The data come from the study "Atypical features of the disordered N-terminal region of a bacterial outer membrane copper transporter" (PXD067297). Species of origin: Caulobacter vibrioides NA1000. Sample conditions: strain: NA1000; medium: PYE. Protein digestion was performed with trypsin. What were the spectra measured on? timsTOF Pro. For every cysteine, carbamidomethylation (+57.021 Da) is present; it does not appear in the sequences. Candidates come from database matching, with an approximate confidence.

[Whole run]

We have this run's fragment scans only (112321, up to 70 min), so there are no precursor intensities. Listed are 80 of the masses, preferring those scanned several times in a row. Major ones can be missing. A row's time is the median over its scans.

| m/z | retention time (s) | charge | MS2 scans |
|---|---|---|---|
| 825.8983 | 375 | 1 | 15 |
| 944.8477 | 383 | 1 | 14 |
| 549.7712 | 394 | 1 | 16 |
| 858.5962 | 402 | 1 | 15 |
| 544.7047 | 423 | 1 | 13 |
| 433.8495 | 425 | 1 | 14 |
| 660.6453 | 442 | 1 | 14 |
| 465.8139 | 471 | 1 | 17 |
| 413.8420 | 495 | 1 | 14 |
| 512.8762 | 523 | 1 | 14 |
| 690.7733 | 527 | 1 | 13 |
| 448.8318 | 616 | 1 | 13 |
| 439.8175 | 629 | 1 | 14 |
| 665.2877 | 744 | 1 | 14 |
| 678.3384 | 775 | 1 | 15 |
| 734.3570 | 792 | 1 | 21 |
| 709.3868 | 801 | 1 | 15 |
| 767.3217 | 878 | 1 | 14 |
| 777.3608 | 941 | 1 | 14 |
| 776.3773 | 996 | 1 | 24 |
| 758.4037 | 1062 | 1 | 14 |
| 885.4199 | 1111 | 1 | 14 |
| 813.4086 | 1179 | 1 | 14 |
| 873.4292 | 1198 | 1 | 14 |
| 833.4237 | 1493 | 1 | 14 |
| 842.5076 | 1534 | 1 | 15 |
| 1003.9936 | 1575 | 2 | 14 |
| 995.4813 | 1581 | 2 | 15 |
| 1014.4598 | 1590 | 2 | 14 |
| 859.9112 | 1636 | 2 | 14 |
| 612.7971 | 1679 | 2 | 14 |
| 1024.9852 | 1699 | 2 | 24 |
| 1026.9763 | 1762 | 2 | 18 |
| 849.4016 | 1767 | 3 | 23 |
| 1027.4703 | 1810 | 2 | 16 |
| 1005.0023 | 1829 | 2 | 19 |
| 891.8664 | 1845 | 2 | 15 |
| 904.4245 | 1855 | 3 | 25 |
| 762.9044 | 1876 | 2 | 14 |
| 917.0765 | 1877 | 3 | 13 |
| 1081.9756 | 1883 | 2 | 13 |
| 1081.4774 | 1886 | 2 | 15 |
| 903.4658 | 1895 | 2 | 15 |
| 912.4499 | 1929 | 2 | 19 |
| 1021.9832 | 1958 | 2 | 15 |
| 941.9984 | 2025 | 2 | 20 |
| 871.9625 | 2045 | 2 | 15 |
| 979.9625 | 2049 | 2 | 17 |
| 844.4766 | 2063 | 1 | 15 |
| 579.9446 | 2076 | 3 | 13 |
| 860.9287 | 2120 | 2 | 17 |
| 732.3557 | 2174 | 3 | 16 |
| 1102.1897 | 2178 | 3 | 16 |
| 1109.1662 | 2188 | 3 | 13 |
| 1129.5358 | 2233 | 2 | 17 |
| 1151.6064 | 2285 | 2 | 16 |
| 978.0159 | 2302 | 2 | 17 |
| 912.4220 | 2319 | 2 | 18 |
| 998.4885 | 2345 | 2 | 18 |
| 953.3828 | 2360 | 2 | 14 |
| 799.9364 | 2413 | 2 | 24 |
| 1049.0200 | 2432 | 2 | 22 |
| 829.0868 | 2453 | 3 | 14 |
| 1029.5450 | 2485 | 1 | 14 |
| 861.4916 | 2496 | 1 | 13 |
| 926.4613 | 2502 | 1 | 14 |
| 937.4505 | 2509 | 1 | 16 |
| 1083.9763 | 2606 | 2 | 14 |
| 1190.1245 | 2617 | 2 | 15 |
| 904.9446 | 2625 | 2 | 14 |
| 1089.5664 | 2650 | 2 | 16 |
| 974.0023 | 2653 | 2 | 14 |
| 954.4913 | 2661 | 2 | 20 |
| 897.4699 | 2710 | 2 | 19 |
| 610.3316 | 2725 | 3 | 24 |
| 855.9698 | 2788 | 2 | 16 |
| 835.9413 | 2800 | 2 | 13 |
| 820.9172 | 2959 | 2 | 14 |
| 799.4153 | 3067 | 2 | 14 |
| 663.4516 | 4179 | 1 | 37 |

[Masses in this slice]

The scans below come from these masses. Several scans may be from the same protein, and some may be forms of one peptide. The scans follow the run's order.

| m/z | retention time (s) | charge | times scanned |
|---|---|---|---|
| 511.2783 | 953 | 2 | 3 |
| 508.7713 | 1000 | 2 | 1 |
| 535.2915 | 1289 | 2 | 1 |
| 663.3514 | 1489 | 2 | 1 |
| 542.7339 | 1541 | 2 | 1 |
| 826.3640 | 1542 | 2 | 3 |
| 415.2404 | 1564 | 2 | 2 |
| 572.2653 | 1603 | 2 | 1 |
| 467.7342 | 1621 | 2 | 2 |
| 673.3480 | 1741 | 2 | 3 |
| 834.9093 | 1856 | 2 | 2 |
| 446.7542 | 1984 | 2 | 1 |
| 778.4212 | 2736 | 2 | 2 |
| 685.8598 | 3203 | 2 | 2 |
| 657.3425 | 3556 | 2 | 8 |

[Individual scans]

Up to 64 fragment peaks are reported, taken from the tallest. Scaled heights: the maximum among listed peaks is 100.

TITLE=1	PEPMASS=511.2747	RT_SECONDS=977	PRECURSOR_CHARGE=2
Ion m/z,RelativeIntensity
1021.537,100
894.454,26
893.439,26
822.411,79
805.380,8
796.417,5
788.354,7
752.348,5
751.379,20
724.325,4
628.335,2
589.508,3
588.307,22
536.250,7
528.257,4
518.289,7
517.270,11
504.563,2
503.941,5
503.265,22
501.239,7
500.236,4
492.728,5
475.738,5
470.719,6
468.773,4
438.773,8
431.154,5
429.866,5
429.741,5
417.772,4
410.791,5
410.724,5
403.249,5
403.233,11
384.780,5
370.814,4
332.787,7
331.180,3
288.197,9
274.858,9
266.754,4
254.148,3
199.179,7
Labelled peaks: {"y4": 517.270, "y5 +A": 588.307, "y6 +Y": 751.379, "y7 +A": 822.411, "y8 +A": 893.439, "y7-NH3": 805.380, "b3-NH3": 254.148, "precursor": 1021.537}
Ranking:
  KAAYADNLR: 99%
From: Uncharacterized protein (CCNA_02025, A0A0H3C9M9)

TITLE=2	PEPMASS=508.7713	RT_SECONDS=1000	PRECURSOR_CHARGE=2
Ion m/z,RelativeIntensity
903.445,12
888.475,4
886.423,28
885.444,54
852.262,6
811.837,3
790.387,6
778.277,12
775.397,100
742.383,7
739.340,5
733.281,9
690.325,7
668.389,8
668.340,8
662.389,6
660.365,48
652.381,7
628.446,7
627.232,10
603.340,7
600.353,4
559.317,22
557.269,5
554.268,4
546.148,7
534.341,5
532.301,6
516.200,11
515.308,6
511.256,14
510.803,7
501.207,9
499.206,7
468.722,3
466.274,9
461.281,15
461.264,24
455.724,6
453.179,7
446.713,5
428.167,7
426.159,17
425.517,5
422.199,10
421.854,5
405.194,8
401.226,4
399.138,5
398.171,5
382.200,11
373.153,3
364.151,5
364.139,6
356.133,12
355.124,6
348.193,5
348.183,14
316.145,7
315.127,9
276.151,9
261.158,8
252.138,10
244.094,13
Labelled peaks: {"y3 +GGK": 261.158, "y4 +S": 348.183, "y5 +I": 461.264, "y6 +A": 532.301, "y7 +A": 603.340, "y8 +G": 660.365, "y9 +D": 775.397, "y10 +Q": 903.445, "y10-H2O": 885.444, "y10-NH3": 886.423, "internal DGAA": 315.127}
Ranking:
  IQDGAAISGGK: 98%
From: Periplasmic multidrug efflux lipoprotein (CCNA_01261, A0A0H3C6X3)

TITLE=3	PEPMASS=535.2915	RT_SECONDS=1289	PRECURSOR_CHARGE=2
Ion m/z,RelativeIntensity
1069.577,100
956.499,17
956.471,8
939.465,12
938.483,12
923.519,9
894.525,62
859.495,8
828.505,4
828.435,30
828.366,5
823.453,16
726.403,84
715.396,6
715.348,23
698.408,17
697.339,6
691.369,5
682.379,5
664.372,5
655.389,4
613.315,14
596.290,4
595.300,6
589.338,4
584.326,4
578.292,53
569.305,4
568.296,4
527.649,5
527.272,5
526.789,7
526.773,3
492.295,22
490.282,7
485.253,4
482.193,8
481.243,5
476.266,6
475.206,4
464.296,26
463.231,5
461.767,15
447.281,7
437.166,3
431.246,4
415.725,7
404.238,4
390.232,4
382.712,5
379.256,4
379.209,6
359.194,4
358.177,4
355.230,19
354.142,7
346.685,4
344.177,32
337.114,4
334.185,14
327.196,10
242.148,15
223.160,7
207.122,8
Labelled peaks: {"y3 +PVE": 344.177, "y4 +H": 481.243, "y5 +P": 578.292, "y6 +H": 715.348, "y6++": 358.177, "y7 +L": 828.435, "y8 +Q": 956.499, "b2 +LQ": 242.148, "b3 +L": 355.230, "b4 +H": 492.295, "b5 +P": 589.338, "b6 +H": 726.403, "b7 +P": 823.453, "b8++ +V": 461.767, "y4-H2O": 463.231, "y6-H2O": 697.339, "y8-H2O": 938.483, "y8-NH3": 939.465, "a4": 464.296, "a6": 698.408, "precursor-NH3++": 526.773, "precursor": 1069.577, "internal HPV": 334.185, "internal QLH": 379.209}
Ranking:
  LQLHPHPVE: 99%
From: Glutamine synthetase (glnA, A0A0H3C9D7)

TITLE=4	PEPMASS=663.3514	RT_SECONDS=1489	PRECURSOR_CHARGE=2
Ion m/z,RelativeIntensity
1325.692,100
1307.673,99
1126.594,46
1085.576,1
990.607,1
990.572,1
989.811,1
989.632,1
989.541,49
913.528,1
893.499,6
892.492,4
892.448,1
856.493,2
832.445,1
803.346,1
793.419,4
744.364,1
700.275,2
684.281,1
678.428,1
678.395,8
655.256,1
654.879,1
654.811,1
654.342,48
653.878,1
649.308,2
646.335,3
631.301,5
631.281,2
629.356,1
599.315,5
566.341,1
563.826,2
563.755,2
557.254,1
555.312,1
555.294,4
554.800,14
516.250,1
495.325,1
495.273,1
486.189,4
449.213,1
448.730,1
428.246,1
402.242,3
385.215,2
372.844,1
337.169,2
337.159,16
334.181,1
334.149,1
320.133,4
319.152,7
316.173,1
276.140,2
Labelled peaks: {"y4": 402.242, "y6 +LY": 678.395, "y7 +D": 793.419, "y8 +V": 892.492, "y9 +P": 989.541, "y9++": 495.273, "y10 +H": 1126.594, "y11++ +A": 599.315, "b3 +QAH": 337.159, "y4-NH3": 385.215, "y10-H2O++": 554.800, "y10-NH3++": 555.294, "b3-H2O": 319.152, "b3-NH3": 320.133, "b5-NH3": 516.250, "b6-NH3": 631.281, "b7-NH3": 744.364, "precursor-H2O++": 654.342, "precursor": 1325.692, "internal HPVD": 449.213}
Ranking:
  QAHPVDLYVGAR: 99%
From: Xre-family transcriptional regulator (CCNA_02415, A0A0H3C9Q5)

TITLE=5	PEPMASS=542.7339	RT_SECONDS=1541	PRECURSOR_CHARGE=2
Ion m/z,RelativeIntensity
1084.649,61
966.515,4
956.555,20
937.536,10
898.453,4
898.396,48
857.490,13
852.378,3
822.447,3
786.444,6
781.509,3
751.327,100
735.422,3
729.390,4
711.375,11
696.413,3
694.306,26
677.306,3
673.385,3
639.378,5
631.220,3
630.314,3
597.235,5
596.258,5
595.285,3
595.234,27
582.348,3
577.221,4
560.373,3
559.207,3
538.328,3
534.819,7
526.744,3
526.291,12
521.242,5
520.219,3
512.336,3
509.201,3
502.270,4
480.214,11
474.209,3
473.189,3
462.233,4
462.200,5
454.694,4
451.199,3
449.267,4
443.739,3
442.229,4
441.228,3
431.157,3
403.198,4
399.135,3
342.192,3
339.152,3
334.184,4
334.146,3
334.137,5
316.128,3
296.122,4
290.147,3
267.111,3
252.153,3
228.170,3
Labelled peaks: {"y4": 480.214, "y5 +D": 595.234, "y6 +V": 694.306, "y7 +G": 751.327, "y8 +F": 898.396, "b3 +DAF": 334.137, "y4-H2O": 462.200, "y5-H2O": 577.221, "b3-H2O": 316.128}
Ranking:
  DAFGVDSDMK: 99%
From: Cobaltochelatase subunit CobS (CCNA_03115, A0A0H3CCB1)

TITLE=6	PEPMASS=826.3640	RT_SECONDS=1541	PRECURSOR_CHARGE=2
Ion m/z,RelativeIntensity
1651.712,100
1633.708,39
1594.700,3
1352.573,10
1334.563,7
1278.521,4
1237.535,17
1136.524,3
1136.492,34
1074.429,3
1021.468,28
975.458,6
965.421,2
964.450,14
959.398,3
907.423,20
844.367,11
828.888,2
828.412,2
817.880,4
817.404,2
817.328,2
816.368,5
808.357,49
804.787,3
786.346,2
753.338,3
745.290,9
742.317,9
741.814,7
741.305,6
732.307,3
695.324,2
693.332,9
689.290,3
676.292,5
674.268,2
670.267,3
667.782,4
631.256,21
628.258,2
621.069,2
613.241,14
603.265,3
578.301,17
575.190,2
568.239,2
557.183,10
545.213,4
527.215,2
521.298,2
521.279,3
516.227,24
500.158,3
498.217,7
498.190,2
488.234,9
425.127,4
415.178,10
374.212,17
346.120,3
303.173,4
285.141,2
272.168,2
Labelled peaks: {"y2 +QR": 303.173, "y3 +A": 374.212, "y4 +F": 521.279, "y5 +G": 578.301, "y6 +D": 693.332, "y7 +D": 808.357, "y8 +V": 907.423, "y9 +G": 964.450, "y10 +G": 1021.468, "y11 +D": 1136.492, "y12 +T": 1237.535, "y13 +D": 1352.573, "y14++ +E": 741.305, "y15 +L": 1594.700, "b4": 415.178, "b5 +T": 516.227, "b6 +D": 631.256, "b8 +GG": 745.290, "b9 +V": 844.367, "b10 +D": 959.398, "b11 +D": 1074.429, "b13 +GF": 1278.521, "y6-NH3": 676.292, "y13-H2O": 1334.563, "y13-H2O++": 667.782, "y14-H2O++": 732.307, "b5-H2O": 498.217, "b6-H2O": 613.241, "b7-H2O": 670.267, "a5": 488.234, "a9": 816.368, "precursor": 1651.712}
Ranking:
  GLEDTDGGVDDGFAQR: 99%
From: Xre-family transcriptional regulator (CCNA_02415, A0A0H3C9Q5)

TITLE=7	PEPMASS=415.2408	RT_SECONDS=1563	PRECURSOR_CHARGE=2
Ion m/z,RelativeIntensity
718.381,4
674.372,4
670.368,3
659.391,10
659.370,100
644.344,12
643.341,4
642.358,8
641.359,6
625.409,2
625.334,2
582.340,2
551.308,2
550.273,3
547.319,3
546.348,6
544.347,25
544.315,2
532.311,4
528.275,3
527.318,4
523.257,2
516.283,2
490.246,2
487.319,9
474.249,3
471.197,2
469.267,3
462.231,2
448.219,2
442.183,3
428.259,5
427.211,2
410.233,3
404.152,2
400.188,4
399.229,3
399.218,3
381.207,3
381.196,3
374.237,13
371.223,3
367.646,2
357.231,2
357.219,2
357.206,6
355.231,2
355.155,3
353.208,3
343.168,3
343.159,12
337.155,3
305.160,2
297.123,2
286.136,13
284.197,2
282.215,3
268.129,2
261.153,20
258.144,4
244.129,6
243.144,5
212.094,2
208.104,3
Labelled peaks: {"y2 +NK": 261.153, "y3 +I": 374.237, "y4 +I": 487.319, "y5 +G": 544.347, "y6 +D": 659.370, "b3 +GLD": 286.136, "b4 +G": 343.159, "y2-H2O": 243.144, "y2-NH3": 244.129, "y3-NH3": 357.206, "y5-NH3": 527.318, "y6-H2O": 641.359, "b3-H2O": 268.129, "b6-H2O": 551.308, "a3": 258.144, "internal LDGI": 399.218}
Ranking:
  GLDGIINK: 99%
From: Glutamine synthetase (glnA, A0A0H3C9D7)

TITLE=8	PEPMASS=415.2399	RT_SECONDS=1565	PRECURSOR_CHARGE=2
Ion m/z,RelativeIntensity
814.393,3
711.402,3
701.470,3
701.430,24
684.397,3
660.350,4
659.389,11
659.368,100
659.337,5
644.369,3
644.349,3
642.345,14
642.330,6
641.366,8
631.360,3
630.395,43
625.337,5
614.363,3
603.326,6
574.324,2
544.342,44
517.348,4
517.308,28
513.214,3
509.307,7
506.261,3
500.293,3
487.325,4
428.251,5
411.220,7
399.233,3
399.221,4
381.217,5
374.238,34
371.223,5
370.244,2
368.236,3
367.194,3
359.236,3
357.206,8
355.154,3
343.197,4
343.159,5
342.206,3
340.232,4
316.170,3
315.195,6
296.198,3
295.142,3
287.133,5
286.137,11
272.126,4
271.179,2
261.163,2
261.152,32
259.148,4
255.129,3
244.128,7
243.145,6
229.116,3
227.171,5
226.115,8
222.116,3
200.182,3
Same precursor as scan 7 and at about the same time. Shared peaks include that scan's b3, b4, y2, y3, y4, y5 and y6.
Labelled peaks: {"y2 +NK": 261.152, "y3 +I": 374.238, "y4 +I": 487.325, "y5 +G": 544.342, "y6 +D": 659.368, "b3 +GLD": 286.137, "b4 +G": 343.159, "y2-H2O": 243.145, "y2-NH3": 244.128, "y6-NH3": 642.345, "internal LD": 229.116, "internal LDGI": 399.221}
Ranking:
  GLDGIINK: 99%
From: Glutamine synthetase (glnA, A0A0H3C9D7)

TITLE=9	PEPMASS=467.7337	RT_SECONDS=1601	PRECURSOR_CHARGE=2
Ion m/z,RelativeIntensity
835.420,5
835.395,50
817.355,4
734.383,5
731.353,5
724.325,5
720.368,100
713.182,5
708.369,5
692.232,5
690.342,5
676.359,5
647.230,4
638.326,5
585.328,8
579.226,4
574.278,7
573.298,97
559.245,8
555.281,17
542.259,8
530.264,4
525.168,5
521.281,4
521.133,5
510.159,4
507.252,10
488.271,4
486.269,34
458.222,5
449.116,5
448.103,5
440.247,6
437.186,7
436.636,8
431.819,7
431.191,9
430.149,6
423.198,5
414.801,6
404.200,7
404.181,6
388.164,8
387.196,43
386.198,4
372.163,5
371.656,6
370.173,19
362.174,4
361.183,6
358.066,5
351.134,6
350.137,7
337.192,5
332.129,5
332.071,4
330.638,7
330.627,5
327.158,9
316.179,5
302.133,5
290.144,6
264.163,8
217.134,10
Labelled peaks: {"y2 +DR": 290.144, "y3 +P": 387.196, "y4 +V": 486.269, "y5 +S": 573.298, "y6 +F": 720.368, "y7 +D": 835.395, "b3 +VDF": 362.174, "y3-NH3": 370.173, "y5-H2O": 555.281, "b4-H2O": 431.191, "b5-H2O": 530.264, "internal DFS": 350.137}
Ranking:
  VDFSVPDR: 99%
From: Periplasmic multidrug efflux lipoprotein (CCNA_01261, A0A0H3C6X3)

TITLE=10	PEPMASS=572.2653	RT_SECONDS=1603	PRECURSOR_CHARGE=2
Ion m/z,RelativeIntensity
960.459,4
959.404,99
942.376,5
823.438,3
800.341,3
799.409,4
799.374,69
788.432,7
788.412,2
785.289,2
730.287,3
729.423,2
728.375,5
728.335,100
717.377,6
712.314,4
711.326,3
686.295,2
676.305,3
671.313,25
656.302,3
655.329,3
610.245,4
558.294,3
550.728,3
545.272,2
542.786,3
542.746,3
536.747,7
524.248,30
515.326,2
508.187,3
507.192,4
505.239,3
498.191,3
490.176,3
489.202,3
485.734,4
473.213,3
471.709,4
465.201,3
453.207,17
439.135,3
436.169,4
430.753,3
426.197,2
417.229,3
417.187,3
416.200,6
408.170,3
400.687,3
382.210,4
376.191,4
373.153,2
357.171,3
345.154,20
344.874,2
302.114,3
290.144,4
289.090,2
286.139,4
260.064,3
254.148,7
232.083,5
Labelled peaks: {"y2 +DR": 290.144, "y3 +Y": 453.207, "y4 +A": 524.248, "y5 +F": 671.313, "y6 +G": 728.335, "y7 +A": 799.374, "y8 +C": 959.404, "y9++ +I": 536.747, "b3 +AIC": 345.154, "b4 +A": 416.200, "b5 +G": 473.213, "y8-NH3": 942.376}
Ranking:
  AICAGFAYDR: 99%
From: Cobaltochelatase subunit CobS (CCNA_03115, A0A0H3CCB1)

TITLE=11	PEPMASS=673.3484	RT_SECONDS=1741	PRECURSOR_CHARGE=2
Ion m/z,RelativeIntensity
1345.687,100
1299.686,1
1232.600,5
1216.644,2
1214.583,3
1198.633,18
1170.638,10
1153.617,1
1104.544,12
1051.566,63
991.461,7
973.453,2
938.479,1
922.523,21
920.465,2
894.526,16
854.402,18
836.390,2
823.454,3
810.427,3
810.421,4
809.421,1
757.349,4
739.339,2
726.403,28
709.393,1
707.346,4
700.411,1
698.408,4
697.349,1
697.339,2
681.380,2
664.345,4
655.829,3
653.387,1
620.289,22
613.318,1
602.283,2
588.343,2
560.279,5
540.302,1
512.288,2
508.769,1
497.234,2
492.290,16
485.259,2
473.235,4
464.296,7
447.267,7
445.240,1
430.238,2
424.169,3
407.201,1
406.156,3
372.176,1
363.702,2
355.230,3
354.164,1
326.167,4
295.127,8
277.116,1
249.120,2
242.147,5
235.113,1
Relative to scan 3, this peptide measures about 276.11 Da heavier. The peaks in common include scan 3's b2, b3, b4, b6 and b7. Moved by the same mass: that scan's y3 to 620.289 (y5 here), y4 to 757.349 (y6 here), y5 to 854.402 (y7 here), y6 to 991.461 (y8 here), y7 to 1104.544 (y9 here).
Labelled peaks: {"y2 +FE": 295.127, "y3 +E": 424.169, "y5 +PV": 620.289, "y6 +H": 757.349, "y7 +P": 854.402, "y8 +H": 991.461, "y9 +L": 1104.544, "y10 +Q": 1232.600, "b2 +LQ": 242.147, "b3 +L": 355.230, "b4 +H": 492.290, "b6 +PH": 726.403, "b6++": 363.702, "b7 +P": 823.454, "b8 +V": 922.523, "b9 +E": 1051.566, "b10 +F": 1198.633, "y2-H2O": 277.116, "y3-H2O": 406.156, "y5-H2O": 602.283, "y6-H2O": 739.339, "y7-H2O": 836.390, "y8-H2O": 973.453, "y10-H2O": 1214.583, "a4": 464.296, "a6": 698.408, "a8": 894.526, "a10": 1170.638, "precursor-H2O++": 664.345, "precursor": 1345.687, "internal PVE": 326.167, "internal HPH": 372.176, "internal PVEF": 473.235, "internal LHPH": 485.259, "internal PHPVE": 560.279, "internal PHPVEF": 707.346}
Ranking:
  LQLHPHPVEFE: 99%
From: Glutamine synthetase (glnA, A0A0H3C9D7)

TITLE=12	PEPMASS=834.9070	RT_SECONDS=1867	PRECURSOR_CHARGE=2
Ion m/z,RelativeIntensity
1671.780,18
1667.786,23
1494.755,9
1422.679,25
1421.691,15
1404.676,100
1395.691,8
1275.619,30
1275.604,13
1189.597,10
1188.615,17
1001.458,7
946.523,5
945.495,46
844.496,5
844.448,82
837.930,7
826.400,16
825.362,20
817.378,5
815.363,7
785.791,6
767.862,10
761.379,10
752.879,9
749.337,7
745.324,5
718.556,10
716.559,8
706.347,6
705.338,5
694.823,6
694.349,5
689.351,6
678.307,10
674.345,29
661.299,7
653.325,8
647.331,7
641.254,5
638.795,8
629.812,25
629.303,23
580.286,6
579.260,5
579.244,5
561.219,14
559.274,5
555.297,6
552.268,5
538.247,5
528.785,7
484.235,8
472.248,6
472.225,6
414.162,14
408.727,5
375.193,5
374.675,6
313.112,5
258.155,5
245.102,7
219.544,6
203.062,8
Labelled peaks: {"y7": 825.362, "b2 +RT": 258.155, "b4 +DV": 472.248, "b6 +TT": 674.345, "b8 +GI": 844.448, "b9 +T": 945.495, "b12 +QDS": 1275.619, "b13 +F": 1422.679, "b14++ +V": 761.379, "b12-H2O++": 629.303, "b13-H2O": 1404.676}
Ranking:
  RTDVTTGITQDSFVE: 99%
From: Periplasmic multidrug efflux lipoprotein (CCNA_01261, A0A0H3C6X3)

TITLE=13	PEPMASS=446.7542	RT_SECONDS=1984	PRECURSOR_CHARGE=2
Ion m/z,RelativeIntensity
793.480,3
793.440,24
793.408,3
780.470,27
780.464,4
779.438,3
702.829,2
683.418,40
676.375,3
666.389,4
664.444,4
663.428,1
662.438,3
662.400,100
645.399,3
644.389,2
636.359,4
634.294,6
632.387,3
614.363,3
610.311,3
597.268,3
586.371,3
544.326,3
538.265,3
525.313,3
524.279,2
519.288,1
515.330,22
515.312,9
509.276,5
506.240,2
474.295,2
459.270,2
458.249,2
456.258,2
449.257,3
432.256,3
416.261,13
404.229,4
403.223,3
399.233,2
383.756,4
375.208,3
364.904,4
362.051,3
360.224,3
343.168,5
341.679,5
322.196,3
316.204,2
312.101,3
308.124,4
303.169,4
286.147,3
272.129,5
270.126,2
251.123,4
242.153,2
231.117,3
Labelled peaks: {"y3 +IQR": 416.261, "y4 +V": 515.330, "y5 +F": 662.400, "y6 +M": 793.440, "b2 +VM": 231.117, "y3-NH3": 399.233}
Ranking:
  VMFVIQR: 98%
From: Cobaltochelatase subunit CobS (CCNA_03115, A0A0H3CCB1)

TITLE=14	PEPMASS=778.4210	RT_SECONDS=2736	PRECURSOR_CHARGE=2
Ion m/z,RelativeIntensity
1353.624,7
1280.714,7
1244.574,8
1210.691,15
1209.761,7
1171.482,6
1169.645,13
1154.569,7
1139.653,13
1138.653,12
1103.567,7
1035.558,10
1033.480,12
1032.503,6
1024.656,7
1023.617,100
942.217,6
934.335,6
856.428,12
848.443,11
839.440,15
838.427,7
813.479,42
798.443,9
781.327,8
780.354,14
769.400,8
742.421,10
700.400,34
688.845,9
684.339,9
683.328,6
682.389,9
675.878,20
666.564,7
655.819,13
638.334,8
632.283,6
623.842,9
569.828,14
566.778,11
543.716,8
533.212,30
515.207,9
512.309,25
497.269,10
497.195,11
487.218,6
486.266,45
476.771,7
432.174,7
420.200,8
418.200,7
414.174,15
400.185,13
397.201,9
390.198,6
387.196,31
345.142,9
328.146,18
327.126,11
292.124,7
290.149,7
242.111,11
Labelled peaks: {"y2 +DR": 290.149, "y3 +P": 387.196, "y4 +V": 486.266, "y6 +TL": 700.400, "y7 +I": 813.479, "y9 +PL": 1023.617, "y9++": 512.309, "y10 +D": 1138.653, "y10++": 569.828, "y12 +AA": 1280.714, "b5": 418.200, "b6 +D": 533.212, "b9 +PLI": 856.428, "b12 +TLV": 1169.645, "y6-H2O": 682.389, "y13-NH3++": 675.878, "b5-H2O": 400.185, "b6-H2O": 515.207, "b9-H2O": 838.427, "a5": 390.198, "precursor-H2O++": 769.400, "internal SAAD": 345.142, "y10 isotope": 1139.653}
Ranking:
  TSSAADPLITLVPDR: 99%
From: Cobaltochelatase subunit CobS (CCNA_03115, A0A0H3CCB1)

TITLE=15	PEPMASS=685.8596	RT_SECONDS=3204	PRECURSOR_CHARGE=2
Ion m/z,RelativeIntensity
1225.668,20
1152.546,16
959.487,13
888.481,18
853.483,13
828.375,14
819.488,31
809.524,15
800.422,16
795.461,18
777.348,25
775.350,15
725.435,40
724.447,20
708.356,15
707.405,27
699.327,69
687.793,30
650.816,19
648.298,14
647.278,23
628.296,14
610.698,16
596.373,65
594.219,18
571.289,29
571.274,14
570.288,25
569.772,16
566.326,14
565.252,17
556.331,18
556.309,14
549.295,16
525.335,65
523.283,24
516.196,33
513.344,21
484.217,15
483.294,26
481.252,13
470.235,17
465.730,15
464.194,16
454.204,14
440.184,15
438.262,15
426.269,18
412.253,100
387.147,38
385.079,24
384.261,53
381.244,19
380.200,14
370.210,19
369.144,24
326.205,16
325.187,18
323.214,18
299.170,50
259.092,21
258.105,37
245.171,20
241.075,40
Labelled peaks: {"y5": 647.278, "y6 +Q": 775.350, "y8 +IA": 959.487, "b3 +AIN": 299.170, "b4 +I": 412.253, "b5 +I": 525.335, "b6 +A": 596.373, "b7 +Q": 724.447, "y2-H2O": 259.092, "y3-H2O": 387.147, "y4-H2O": 516.196, "y7-H2O": 828.375, "b7-NH3": 707.405, "a4": 384.261, "internal IIAQ": 426.269}
Ranking:
  AINIIAQLEQEE: 60%
  anything else: 40%
From: Large ribosomal subunit protein bL19 (rplS, P58167), if the peptide is right

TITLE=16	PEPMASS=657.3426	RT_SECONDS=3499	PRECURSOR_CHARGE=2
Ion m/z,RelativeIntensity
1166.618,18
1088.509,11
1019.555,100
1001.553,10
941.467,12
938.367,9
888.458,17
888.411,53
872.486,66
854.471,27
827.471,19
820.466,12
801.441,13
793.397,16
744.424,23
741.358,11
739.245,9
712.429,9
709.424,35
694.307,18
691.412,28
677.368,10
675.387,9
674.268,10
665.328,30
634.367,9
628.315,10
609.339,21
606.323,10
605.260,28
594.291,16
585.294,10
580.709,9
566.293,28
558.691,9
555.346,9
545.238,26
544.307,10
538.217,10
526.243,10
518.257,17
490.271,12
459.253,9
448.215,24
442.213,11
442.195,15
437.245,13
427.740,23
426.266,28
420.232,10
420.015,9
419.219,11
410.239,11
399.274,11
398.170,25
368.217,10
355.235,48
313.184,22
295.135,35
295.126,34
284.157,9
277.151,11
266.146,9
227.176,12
Labelled peaks: {"y2 +FE": 295.126, "y3 +F": 442.195, "y4 +Y": 605.260, "y7 +PVS": 888.411, "b2 +LL": 227.176, "b3 +Q": 355.235, "b4 +A": 426.266, "b7 +PVS": 709.424, "b8 +Y": 872.486, "b9 +F": 1019.555, "b10 +F": 1166.618, "b7-H2O": 691.412, "b8-H2O": 854.471, "b9-H2O": 1001.553, "internal PVS": 284.157, "internal LQA": 313.184, "internal SYF": 398.170, "internal LQAP": 410.239, "internal SYFF": 545.238, "internal PVSYF": 594.291, "internal PVSYFF": 741.358}
Ranking:
  LLQAPVSYFFE: 99%
From: Xre-family transcriptional regulator (CCNA_02415, A0A0H3C9Q5)

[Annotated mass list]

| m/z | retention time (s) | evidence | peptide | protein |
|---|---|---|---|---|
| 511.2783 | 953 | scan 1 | KAAYADNLR | Uncharacterized protein (A0A0H3C9M9) |
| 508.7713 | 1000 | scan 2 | IQDGAAISGGK | Periplasmic multidrug efflux lipoprotein (A0A0H3C6X3) |
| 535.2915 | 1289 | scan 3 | LQLHPHPVE | glnA |
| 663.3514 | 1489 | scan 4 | QAHPVDLYVGAR | Xre-family transcriptional regulator (A0A0H3C9Q5) |
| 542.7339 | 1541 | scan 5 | DAFGVDSDMK | Cobaltochelatase subunit CobS (A0A0H3CCB1) |
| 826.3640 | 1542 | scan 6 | GLEDTDGGVDDGFAQR | Xre-family transcriptional regulator (A0A0H3C9Q5) |
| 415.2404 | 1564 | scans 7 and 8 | GLDGIINK | glnA |
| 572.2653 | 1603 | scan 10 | AICAGFAYDR | Cobaltochelatase subunit CobS (A0A0H3CCB1) |
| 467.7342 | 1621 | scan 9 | VDFSVPDR | Periplasmic multidrug efflux lipoprotein (A0A0H3C6X3) |
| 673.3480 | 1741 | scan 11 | LQLHPHPVEFE | glnA |
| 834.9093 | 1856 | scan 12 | RTDVTTGITQDSFVE | Periplasmic multidrug efflux lipoprotein (A0A0H3C6X3) |
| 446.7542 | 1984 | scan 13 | VMFVIQR | Cobaltochelatase subunit CobS (A0A0H3CCB1) |
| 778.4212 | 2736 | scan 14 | TSSAADPLITLVPDR | Cobaltochelatase subunit CobS (A0A0H3CCB1) |
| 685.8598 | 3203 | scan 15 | AINIIAQLEQEE (uncertain) | rplS, if the peptide is right |
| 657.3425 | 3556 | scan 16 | LLQAPVSYFFE | Xre-family transcriptional regulator (A0A0H3C9Q5) |

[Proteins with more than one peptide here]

- Scans 2, 9 and 12: 3 peptides of Periplasmic multidrug efflux lipoprotein (CCNA_01261, A0A0H3C6X3). These scans cover residues 202-209, 311-325 and 344-354 of its 371 residues.
- Scans 3, 7, 8 and 11: 3 peptides of Glutamine synthetase (glnA, A0A0H3C9D7). These scans cover residues 379-386 and 454-464 of its 469 residues.
- Scans 4, 6 and 16: 3 peptides of Xre-family transcriptional regulator (CCNA_02415, A0A0H3C9Q5). These scans cover residues 9-20 and 67-93 of its 135 residues.
- Scans 5, 10, 13 and 14: 4 peptides of Cobaltochelatase subunit CobS (CCNA_03115, A0A0H3CCB1). These scans cover residues 7-21, 27-36, 63-72 and 157-163 of its 336 residues.